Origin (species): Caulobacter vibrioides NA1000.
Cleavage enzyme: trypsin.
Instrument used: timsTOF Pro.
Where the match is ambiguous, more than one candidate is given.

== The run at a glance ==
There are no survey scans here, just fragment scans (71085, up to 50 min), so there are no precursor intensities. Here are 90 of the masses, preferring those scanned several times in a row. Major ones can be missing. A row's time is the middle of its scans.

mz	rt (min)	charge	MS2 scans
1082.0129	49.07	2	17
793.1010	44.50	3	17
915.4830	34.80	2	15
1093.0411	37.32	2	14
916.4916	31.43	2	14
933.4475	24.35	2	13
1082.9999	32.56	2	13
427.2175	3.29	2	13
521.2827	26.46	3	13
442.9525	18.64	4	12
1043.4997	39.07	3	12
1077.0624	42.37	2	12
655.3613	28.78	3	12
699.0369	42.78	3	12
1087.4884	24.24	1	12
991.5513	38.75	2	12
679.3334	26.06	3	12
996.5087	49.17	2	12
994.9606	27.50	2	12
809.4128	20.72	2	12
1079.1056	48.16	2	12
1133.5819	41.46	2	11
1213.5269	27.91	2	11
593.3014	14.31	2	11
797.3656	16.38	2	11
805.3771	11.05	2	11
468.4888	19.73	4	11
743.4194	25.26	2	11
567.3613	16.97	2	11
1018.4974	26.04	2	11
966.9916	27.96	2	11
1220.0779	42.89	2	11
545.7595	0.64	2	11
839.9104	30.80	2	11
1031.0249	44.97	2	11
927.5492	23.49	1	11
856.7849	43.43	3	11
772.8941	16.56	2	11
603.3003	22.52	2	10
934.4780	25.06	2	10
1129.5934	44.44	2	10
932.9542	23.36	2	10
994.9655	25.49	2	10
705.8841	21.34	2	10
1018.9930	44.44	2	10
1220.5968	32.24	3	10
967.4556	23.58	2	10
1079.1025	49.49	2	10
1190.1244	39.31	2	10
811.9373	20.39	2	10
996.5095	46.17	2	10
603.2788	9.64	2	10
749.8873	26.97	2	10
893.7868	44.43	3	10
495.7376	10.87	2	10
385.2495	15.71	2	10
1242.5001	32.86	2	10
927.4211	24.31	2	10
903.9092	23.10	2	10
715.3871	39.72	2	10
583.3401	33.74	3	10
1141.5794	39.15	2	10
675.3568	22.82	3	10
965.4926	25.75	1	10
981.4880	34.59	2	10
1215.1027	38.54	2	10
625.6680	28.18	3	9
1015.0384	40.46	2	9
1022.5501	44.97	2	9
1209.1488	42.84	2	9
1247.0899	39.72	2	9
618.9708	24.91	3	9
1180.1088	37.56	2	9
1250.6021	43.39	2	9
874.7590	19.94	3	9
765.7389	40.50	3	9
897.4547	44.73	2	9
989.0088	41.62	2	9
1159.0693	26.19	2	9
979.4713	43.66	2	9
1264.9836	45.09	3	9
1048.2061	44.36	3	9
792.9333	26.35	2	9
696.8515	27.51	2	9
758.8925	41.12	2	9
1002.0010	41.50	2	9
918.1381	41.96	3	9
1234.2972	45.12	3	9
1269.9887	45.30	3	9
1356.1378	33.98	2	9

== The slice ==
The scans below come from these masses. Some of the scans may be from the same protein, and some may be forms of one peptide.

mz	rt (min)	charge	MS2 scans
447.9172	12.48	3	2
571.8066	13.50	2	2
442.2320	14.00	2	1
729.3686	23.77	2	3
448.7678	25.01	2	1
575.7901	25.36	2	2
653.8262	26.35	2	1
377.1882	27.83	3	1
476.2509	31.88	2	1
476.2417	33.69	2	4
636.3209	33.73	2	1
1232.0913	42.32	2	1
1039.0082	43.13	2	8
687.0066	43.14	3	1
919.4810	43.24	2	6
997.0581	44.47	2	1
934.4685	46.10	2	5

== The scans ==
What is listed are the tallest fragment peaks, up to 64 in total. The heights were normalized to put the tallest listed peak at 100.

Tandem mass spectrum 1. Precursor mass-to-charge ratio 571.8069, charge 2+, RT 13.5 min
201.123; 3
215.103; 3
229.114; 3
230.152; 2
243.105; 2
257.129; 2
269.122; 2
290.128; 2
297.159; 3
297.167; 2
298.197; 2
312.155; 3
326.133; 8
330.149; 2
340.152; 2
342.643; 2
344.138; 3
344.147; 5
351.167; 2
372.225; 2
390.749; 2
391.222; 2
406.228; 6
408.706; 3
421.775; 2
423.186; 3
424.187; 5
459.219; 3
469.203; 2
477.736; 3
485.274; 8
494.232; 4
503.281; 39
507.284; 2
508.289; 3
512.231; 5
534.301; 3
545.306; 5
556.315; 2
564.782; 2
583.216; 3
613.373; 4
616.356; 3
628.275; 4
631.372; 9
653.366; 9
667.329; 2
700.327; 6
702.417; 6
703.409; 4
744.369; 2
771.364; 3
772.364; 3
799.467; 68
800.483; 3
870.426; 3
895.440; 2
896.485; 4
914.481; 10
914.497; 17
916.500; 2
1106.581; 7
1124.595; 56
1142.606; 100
Ions assigned:
406.228  y4
503.281  y5
631.372  y6
702.417  y7
799.467  y8
914.497  y9
507.284  y10^2
229.114  b2
344.147  b3
512.231  b5
895.440  b9
230.152  y2-18
485.274  y5-18
613.373  y6-18
896.485  y9-18
326.133  b3-18
423.186  b4-18
494.232  b5-18
312.155  b6-17^2
201.123  a2
1142.606  prec
215.103  int(VD)
Proposed peptides: {"EVDPAKPSATK": "99%"}

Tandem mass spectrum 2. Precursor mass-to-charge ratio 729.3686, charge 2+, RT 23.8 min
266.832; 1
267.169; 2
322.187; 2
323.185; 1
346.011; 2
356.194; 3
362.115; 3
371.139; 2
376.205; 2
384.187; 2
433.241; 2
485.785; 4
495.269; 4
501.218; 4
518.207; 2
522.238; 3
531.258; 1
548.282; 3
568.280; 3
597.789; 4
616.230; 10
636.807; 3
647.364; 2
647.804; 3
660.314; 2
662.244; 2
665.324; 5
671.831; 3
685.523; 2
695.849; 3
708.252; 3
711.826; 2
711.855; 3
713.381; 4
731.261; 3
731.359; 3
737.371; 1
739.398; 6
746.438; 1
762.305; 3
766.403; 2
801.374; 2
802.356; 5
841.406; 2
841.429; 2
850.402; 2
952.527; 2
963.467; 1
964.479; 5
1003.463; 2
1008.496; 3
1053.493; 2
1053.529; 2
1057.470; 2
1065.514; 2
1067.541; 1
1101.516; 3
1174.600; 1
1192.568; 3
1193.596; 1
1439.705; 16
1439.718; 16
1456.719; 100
Ions assigned:
322.187  y2
548.282  y4
850.402  y7
963.467  y8
1192.568  y10
665.324  y11^2
495.269  b4
739.398  b6
531.258  y4-17
376.205  b3-18
Proposed peptides: {"KHQTLMGNPEFR": "90%"}

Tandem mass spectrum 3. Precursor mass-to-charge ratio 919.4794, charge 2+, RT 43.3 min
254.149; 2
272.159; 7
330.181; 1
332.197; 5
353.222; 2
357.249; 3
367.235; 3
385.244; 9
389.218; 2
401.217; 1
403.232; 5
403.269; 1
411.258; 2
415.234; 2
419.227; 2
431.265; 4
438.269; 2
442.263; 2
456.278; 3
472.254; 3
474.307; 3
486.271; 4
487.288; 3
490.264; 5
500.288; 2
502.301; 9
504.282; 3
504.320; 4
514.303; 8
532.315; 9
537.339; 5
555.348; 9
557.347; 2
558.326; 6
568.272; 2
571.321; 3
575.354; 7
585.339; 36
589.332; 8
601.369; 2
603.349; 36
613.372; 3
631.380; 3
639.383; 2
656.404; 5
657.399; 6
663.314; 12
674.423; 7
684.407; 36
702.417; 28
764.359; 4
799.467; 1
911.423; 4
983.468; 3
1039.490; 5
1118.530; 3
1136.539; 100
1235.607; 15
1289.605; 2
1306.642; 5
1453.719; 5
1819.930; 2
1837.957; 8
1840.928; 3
Ions assigned:
663.314  y6
764.359  y7
911.423  y8
1039.490  y10
1136.539  y11
1235.607  y12
1306.642  y13
1453.719  y14
272.159  b3
385.244  b4
532.315  b5
603.349  b6
702.417  b7
799.467  b8
1118.530  y11-18
1289.605  y13-17
254.149  b3-18
367.235  b4-18
514.303  b5-18
585.339  b6-18
684.407  b7-18
357.249  a4
504.320  a5
575.354  a6
674.423  a7
1837.957  prec
332.197  int(ALF)
403.232  int(ALFA)
415.234  int(FAVP)
431.265  int(VALF)
Proposed peptides: {"TVALFAVPGAFTPTC[Carbamidomethyl]SAK": "99%"}

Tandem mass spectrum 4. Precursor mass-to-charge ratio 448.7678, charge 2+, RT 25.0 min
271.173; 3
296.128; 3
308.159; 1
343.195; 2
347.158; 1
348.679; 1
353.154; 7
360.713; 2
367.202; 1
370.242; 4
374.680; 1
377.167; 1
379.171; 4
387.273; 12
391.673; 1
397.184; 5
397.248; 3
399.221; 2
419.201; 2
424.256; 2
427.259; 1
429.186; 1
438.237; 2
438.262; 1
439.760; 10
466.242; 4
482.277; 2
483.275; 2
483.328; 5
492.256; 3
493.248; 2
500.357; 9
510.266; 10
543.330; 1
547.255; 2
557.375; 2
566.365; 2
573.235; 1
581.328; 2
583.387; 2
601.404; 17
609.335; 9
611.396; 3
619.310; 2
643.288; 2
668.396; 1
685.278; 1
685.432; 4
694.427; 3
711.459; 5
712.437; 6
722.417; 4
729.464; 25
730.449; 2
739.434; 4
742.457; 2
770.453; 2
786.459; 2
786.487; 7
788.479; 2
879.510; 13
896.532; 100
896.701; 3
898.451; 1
Ions assigned: none
Proposed peptides: not identified

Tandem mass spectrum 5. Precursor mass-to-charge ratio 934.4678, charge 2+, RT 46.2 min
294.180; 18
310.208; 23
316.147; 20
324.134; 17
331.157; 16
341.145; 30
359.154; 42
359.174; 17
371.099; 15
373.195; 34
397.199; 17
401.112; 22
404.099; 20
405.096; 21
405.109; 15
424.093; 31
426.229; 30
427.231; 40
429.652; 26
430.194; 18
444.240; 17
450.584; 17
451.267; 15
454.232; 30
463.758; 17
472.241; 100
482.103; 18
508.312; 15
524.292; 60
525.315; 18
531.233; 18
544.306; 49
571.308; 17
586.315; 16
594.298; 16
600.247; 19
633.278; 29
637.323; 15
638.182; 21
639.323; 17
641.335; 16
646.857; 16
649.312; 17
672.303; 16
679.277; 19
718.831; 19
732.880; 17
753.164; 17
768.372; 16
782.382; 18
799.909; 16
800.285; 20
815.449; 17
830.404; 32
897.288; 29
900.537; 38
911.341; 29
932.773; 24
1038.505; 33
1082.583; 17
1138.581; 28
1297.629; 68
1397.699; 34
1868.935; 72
Ions assigned:
524.292  y4
1297.629  y11
649.312  y11^2
359.154  b4
472.241  b5
571.308  b6
830.404  b8
341.145  b4-18
454.232  b5-18
359.174  int(VC[Carbamidomethyl]V)
Proposed peptides: {"GVDSIVC[Carbamidomethyl]VSVNDVFVMK": "90%"}

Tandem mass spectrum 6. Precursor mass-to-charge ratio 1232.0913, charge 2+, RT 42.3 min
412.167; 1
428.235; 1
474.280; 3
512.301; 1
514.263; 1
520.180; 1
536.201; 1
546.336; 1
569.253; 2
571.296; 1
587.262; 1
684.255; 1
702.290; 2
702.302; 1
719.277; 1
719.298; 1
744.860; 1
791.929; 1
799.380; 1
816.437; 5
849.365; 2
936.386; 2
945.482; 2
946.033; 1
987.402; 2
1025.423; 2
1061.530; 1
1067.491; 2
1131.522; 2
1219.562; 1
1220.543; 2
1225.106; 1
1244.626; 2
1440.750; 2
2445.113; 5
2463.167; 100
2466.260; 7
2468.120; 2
Ions assigned:
474.280  y3
816.437  y7
945.482  y8
1131.522  y10
1244.626  y11
1440.750  y13
1067.491  y20^2
587.262  b6
702.290  b7
849.365  b8
936.386  b9
1219.562  b12
569.253  b6-18
2463.167  prec
Proposed peptides: {"LSEADADFSSPVLADEPSSALWR": "99%"}

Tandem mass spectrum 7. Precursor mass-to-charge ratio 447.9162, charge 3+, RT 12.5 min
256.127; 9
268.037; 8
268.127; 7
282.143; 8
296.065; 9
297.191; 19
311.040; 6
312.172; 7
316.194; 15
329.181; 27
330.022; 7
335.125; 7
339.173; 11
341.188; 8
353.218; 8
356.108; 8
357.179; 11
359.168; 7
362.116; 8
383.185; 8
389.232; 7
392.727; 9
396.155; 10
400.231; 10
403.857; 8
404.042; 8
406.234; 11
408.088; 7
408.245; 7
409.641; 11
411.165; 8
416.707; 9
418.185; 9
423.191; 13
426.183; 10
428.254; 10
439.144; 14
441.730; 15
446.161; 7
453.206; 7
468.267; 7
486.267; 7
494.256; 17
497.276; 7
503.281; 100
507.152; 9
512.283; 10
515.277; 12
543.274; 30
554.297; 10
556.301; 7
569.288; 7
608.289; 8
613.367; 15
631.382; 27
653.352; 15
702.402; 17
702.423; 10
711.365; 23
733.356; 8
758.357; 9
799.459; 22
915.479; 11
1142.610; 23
Against scan 1, the neutral mass is about 199.13 Da heavier. Recurring here: that scan's y4, y5, y6, y7 and y8. Shifted by that mass: scan 1's b3 to 543.274 (b5 here), b5 to 711.365 (b7 here).
Ions assigned:
406.234  y4
503.281  y5
631.382  y6
316.194  y6^2
702.423  y7
799.459  y8
400.231  y8^2
1142.610  y11
329.181  b3
428.254  b4
543.274  b5
711.365  b7
512.283  b10^2
613.367  y6-18
297.191  int(PAK)
357.179  int(PSAT)
Proposed peptides: {"AKEVDPAKPSATK": "99%"}

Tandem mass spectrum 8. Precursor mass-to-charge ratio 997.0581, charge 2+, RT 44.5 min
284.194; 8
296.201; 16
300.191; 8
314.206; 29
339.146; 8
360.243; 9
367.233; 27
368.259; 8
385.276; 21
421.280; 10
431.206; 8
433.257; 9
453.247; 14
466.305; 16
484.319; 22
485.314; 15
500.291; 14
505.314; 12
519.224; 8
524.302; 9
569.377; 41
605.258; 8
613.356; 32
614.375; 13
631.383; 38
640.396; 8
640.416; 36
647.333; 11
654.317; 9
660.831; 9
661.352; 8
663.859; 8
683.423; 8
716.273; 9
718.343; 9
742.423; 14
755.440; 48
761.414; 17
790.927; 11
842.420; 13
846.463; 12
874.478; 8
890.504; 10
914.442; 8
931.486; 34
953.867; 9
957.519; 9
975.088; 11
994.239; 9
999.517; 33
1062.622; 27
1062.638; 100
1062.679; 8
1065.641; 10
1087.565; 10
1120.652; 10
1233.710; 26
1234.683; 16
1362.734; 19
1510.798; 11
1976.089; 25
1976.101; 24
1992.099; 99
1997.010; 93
Ions assigned:
569.377  y5
640.416  y6
755.440  y7
1062.638  y10
1233.710  y12
1362.734  y13
790.927  y15^2
314.206  b3
484.319  b5
631.383  b6
874.478  b8
931.486  b9
296.201  b3-18
466.305  b5-18
742.423  b7-18
300.191  int(TVV)
Proposed peptides: {"ITVVAFENGPPIDAPIAIR": "99%"}

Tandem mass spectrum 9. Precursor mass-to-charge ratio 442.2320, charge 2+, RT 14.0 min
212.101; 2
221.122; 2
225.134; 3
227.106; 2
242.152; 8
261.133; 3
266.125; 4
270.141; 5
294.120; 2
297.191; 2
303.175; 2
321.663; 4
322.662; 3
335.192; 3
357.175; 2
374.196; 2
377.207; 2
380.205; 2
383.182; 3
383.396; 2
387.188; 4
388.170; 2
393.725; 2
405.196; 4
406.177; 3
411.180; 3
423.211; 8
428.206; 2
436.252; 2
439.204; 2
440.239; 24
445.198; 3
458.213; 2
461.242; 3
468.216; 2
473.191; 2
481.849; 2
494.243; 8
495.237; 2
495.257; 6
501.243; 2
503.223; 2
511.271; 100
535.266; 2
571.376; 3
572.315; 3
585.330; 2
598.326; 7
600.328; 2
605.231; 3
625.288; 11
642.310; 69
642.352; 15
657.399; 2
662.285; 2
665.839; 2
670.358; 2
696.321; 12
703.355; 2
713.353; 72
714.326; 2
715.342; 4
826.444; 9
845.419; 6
Ions assigned:
303.175  y2
440.239  y3
511.271  y4
642.310  y5
321.663  y5^2
713.353  y6
357.175  y6^2
826.444  y7
242.152  b3
423.211  y3-17
494.243  y4-17
625.288  y5-17
696.321  y6-17
266.125  int(HQ)
411.180  int(AMAH)
Proposed peptides: {"GLAMAHQR": "99%"}

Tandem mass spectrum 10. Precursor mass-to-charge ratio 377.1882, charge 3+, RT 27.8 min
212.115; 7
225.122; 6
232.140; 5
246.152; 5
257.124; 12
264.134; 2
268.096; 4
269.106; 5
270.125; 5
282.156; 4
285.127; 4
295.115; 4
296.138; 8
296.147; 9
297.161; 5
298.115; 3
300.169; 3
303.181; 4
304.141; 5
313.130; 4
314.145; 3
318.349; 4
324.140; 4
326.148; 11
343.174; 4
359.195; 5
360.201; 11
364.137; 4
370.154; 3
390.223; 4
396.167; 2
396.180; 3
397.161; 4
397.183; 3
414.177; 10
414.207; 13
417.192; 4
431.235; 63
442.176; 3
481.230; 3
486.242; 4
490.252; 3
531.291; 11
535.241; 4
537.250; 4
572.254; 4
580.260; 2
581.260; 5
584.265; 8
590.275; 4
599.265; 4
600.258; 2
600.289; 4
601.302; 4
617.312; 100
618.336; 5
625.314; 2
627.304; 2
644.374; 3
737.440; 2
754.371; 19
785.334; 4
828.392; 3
Ions assigned:
246.152  y2
303.181  y3
360.201  y4
431.235  y5
617.312  y6
754.371  y7
257.124  b4^2
343.174  y4-17
414.207  y5-17
600.289  y6-17
396.167  int(EFH-18)
414.177  int(EFH)
600.258  int(EFHW)
Proposed peptides: {"VEFHWAGGAR": "99%"}

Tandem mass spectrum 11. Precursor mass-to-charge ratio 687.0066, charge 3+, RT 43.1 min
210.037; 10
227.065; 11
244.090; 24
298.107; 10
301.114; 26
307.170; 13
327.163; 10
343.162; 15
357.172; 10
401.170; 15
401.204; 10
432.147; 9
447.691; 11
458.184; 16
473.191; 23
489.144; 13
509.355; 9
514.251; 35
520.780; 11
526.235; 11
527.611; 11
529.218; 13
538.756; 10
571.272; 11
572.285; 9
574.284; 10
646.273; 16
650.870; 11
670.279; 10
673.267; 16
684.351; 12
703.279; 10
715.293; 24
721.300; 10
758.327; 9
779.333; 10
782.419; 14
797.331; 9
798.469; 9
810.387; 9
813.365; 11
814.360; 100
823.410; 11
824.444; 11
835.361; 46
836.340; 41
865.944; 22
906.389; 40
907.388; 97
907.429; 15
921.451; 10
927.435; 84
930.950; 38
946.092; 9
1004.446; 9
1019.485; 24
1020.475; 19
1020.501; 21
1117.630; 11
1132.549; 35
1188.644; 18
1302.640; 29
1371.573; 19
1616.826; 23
Ions assigned:
835.361  y8
906.389  y9
1019.485  y10
1132.549  y11
823.410  y16^2
244.090  b2
301.114  b3
529.218  b5
715.293  b7
814.360  b8
927.435  b9
646.273  y6-17
227.065  b2-17
797.331  b8-17
343.162  int(GIDG)
Proposed peptides: {"DQGIDGEVLLIADGNGDFT[Dehydrated]K": "45%", "DQGIDGEVLLIADGNGD[Dehydrated]FTK": "20%", "DQGIDGEVLLIAD[Dehydrated]GNGDFTK": "20%"}

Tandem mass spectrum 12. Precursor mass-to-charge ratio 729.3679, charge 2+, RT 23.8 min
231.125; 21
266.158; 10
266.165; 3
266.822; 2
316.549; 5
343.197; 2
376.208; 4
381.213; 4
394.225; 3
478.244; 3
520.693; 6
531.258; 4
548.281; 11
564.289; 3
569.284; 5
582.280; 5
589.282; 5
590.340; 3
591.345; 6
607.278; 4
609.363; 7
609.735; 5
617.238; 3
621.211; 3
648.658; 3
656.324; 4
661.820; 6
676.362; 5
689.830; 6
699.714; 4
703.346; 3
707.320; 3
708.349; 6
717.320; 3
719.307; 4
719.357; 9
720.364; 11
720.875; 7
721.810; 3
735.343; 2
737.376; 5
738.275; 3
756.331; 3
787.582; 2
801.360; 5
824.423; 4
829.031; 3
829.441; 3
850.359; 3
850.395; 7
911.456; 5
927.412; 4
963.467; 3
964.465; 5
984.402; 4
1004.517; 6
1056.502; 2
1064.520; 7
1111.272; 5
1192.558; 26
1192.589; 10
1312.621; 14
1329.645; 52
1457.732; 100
Same precursor as scan 2 and at about the same time. Recurring here: scan 2's y4, y7, y8 and y10.
Ions assigned:
548.281  y4
719.357  y6
850.395  y7
963.467  y8
1064.520  y9
1192.589  y10
1329.645  y11
266.158  b2
394.225  b3
531.258  y4-17
1312.621  y11-17
656.324  y11-18^2
376.208  b3-18
478.244  b4-17
590.340  b5-18
720.364  prec-18^2
720.875  prec-17^2
1457.732  prec
343.197  int(QTL)
Proposed peptides: {"KHQTLMGNPEFR": "99%"}

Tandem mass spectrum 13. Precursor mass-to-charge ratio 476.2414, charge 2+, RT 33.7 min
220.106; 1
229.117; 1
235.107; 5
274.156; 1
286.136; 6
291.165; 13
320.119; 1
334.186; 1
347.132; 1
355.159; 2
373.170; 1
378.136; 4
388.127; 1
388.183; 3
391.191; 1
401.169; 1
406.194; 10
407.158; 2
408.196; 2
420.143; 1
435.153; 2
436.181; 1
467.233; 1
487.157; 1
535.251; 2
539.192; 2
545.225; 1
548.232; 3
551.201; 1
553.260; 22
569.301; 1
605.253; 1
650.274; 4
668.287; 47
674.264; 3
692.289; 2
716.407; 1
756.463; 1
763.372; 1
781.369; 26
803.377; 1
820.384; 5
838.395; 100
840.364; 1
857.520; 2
Ions assigned:
291.165  y3
406.194  y4
553.260  y5
668.287  y6
781.369  y7
391.191  y7^2
838.395  y8
388.183  y4-18
535.251  y5-18
650.274  y6-18
820.384  y8-18
467.233  prec-18^2
229.117  int(LD)
407.158  int(FDGS)
435.153  int(DFDG)
Proposed peptides: {"IGLDFDGSK": "99%"}

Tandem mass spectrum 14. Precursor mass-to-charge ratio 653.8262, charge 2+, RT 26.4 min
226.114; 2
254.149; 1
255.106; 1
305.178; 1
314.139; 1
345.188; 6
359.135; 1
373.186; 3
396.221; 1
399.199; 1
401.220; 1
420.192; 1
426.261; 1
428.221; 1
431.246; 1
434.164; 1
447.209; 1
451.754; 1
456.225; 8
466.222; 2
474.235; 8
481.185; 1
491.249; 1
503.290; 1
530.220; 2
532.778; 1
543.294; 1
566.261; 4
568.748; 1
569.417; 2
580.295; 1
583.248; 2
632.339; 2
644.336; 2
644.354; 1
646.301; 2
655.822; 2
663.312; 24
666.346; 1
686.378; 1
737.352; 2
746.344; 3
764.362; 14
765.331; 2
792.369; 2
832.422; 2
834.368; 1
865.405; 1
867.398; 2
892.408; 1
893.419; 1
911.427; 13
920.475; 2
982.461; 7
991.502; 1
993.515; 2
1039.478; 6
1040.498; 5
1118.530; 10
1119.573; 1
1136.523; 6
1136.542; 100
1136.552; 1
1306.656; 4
Relative to scan 3, the neutral mass is about 531.31 Da lighter. Shared peaks include that scan's y6, y7, y8, y10 and y11.
Ions assigned:
305.178  y3
566.261  y5
663.312  y6
764.362  y7
911.427  y8
456.225  y8^2
982.461  y9
1039.478  y10
1136.542  y11
396.221  b5
543.294  b6
644.336  b7
447.209  y4-18
746.344  y7-18
893.419  y8-18
1118.530  y11-18
254.149  int(VPG)
359.135  int(PTC[Carbamidomethyl])
373.186  int(PGAF)
474.235  int(PGAFT)
Proposed peptides: {"AVPGAFTPTC[Carbamidomethyl]SAK": "99%"}

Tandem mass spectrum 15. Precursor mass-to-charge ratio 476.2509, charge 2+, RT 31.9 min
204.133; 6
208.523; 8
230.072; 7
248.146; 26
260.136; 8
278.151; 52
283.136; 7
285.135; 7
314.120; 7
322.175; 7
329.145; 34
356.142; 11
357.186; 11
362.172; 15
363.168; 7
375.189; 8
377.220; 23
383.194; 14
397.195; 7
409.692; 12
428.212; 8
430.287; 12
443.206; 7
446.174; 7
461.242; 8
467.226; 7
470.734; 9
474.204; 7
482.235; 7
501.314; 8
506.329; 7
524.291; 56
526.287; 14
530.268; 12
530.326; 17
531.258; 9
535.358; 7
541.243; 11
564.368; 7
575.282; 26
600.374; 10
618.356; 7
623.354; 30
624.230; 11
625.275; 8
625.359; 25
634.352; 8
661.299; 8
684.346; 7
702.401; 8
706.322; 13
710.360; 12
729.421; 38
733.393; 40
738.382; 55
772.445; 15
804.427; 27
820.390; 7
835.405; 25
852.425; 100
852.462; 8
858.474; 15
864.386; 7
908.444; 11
Ions assigned:
278.151  y2
377.220  y3
524.291  y4
623.354  y5
738.382  y6
852.425  y7
329.145  b3
428.212  b4
575.282  b5
835.405  y7-17
362.172  int(DVF)
Proposed peptides: {"VNDVFVMK": "99%"}

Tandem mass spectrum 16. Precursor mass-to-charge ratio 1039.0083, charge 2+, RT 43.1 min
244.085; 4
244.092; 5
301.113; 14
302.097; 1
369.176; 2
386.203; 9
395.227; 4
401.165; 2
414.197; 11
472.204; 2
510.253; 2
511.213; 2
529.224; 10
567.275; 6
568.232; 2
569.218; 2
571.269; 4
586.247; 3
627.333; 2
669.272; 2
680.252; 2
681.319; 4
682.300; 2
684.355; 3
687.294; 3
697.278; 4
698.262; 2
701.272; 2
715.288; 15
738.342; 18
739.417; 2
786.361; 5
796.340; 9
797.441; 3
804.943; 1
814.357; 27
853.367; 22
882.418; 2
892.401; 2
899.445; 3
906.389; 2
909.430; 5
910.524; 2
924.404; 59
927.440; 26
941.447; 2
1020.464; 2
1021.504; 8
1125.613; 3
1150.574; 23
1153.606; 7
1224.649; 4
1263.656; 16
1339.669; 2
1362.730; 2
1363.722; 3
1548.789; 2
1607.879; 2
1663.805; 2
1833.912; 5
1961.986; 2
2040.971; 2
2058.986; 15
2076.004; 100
Ions assigned:
395.227  y3
510.253  y4
567.275  y5
681.319  y6
738.342  y7
853.367  y8
924.404  y9
1150.574  y11
1263.656  y12
1362.730  y13
1548.789  y15
1663.805  y16
1833.912  y18
1961.986  y19
244.092  b2
301.113  b3
414.197  b4
529.224  b5
586.247  b6
715.288  b7
814.357  b8
927.440  b9
1153.606  b11
1224.649  b12
1339.669  b13
906.389  y9-18
1020.464  y10-17
511.213  b5-18
568.232  b6-18
569.218  b6-17
697.278  b7-18
698.262  b7-17
796.340  b8-18
909.430  b9-18
386.203  a4
687.294  a7
786.361  a8
899.445  a9
1125.613  a11
302.097  int(DGE)
401.165  int(DGEV)
1363.722  y13+i
Proposed peptides: {"DQGIDGEVLLIADGNGDFTK": "99%"}

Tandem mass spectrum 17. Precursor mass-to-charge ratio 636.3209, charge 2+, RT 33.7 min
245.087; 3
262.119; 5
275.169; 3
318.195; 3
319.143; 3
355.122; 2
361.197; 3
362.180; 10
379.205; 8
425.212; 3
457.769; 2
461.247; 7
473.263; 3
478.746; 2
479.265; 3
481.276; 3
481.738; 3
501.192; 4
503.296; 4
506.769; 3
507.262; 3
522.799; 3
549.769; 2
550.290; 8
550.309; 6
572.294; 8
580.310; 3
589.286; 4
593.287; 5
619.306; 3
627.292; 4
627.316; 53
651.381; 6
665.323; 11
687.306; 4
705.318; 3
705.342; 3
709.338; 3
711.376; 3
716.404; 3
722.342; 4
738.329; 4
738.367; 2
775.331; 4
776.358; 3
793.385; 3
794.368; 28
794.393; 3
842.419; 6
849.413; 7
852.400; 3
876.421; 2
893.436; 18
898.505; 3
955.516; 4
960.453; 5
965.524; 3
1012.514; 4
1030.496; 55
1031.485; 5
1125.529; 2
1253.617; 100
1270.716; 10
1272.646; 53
Ions assigned:
479.265  y4
550.290  y5
665.323  y6
794.368  y7
893.436  y8
1030.496  y9
572.294  y10^2
379.205  b3
722.342  b6
793.385  b7
1125.529  b10
876.421  y8-17
361.197  b3-18
362.180  b3-17
461.247  b4-17
705.318  b6-17
776.358  b7-17
960.453  b9-18
627.316  prec-18^2
Proposed peptides: {"QLHVEDAGQFK": "99%"}

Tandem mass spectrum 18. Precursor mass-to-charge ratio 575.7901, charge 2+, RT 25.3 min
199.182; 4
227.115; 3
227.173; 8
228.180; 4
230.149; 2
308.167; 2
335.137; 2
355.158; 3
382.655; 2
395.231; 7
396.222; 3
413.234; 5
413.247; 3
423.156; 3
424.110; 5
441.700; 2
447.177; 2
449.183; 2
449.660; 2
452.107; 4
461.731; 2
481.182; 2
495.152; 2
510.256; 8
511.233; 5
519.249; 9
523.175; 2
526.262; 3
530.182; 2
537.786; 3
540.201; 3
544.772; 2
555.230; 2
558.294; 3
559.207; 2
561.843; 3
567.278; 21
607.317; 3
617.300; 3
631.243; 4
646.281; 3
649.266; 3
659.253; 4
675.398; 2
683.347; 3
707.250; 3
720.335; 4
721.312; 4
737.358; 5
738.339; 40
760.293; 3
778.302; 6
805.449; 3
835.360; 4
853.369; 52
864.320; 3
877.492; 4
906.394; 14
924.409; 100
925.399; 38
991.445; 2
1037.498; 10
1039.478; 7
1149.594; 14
Compared with scan 16, the neutral mass is about 926.44 Da lighter. The peaks in common include scan 16's y3, y4, y5, y7, y8 and y9. Shifted by that mass: that scan's b11 to 227.173 (b2 here), b13 to 413.234 (b4 here).
Ions assigned:
395.231  y3
510.256  y4
567.278  y5
738.339  y7
853.369  y8
924.409  y9
1037.498  y10
519.249  y10^2
227.173  b2
413.234  b4
230.149  y2-18
720.335  y7-18
721.312  y7-17
835.360  y8-18
906.394  y9-18
199.182  a2
Proposed peptides: {"LIADGNGDFTK": "99%"}

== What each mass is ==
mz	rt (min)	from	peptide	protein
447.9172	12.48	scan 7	AKEVDPAKPSATK	Glutathione hydrolase proenzyme (A0A0H3C2R7)
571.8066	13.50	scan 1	EVDPAKPSATK	Glutathione hydrolase proenzyme (A0A0H3C2R7)
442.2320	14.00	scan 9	GLAMAHQR	Glutathione hydrolase proenzyme (A0A0H3C2R7)
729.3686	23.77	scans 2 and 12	KHQTLMGNPEFR	Endoglucanase H (A0A0H3C9N9)
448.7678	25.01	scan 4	not assigned	-
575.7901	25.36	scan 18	LIADGNGDFTK	Glutathione-dependent peroxiredoxin (A0A0H3CD91)
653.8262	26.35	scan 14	AVPGAFTPTC[Carbamidomethyl]SAK	Glutathione-dependent peroxiredoxin (A0A0H3CD91)
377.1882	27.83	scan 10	VEFHWAGGAR	Endoglucanase H (A0A0H3C9N9)
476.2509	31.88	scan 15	VNDVFVMK	Glutathione-dependent peroxiredoxin (A0A0H3CD91)
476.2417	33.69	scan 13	IGLDFDGSK	Glutathione-dependent peroxiredoxin (A0A0H3CD91)
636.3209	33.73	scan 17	QLHVEDAGQFK	Glutathione-dependent peroxiredoxin (A0A0H3CD91)
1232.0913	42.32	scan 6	LSEADADFSSPVLADEPSSALWR	Endoglucanase H (A0A0H3C9N9)
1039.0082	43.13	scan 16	DQGIDGEVLLIADGNGDFTK	Glutathione-dependent peroxiredoxin (A0A0H3CD91)
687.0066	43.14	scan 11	DQGIDGEVLLIADGNGDFT[Dehydrated]K (site uncertain)	Glutathione-dependent peroxiredoxin (A0A0H3CD91)
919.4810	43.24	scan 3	TVALFAVPGAFTPTC[Carbamidomethyl]SAK	Glutathione-dependent peroxiredoxin (A0A0H3CD91)
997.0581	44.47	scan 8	ITVVAFENGPPIDAPIAIR	acrB5
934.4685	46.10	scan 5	GVDSIVC[Carbamidomethyl]VSVNDVFVMK	Glutathione-dependent peroxiredoxin (A0A0H3CD91)

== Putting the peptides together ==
- Scans 1, 7 and 9: 3 peptides of Glutathione hydrolase proenzyme (CCNA_00103, A0A0H3C2R7). These scans cover residues 142-149 and 352-364 of its 565 residues.
- Scans 2, 6, 10 and 12: 3 peptides of Endoglucanase H (CCNA_02137, A0A0H3C9N9). These scans cover residues 50-59, 448-459 and 472-494 of its 958 residues.
- Scans 3, 5, 11, 13, 14, 15, 16, 17 and 18: 8 peptides of Glutathione-dependent peroxiredoxin (CCNA_03505, A0A0H3CD91). These scans cover residues 35-52, 68-84, 89-108, 110-118 and 139-149 of its 160 residues.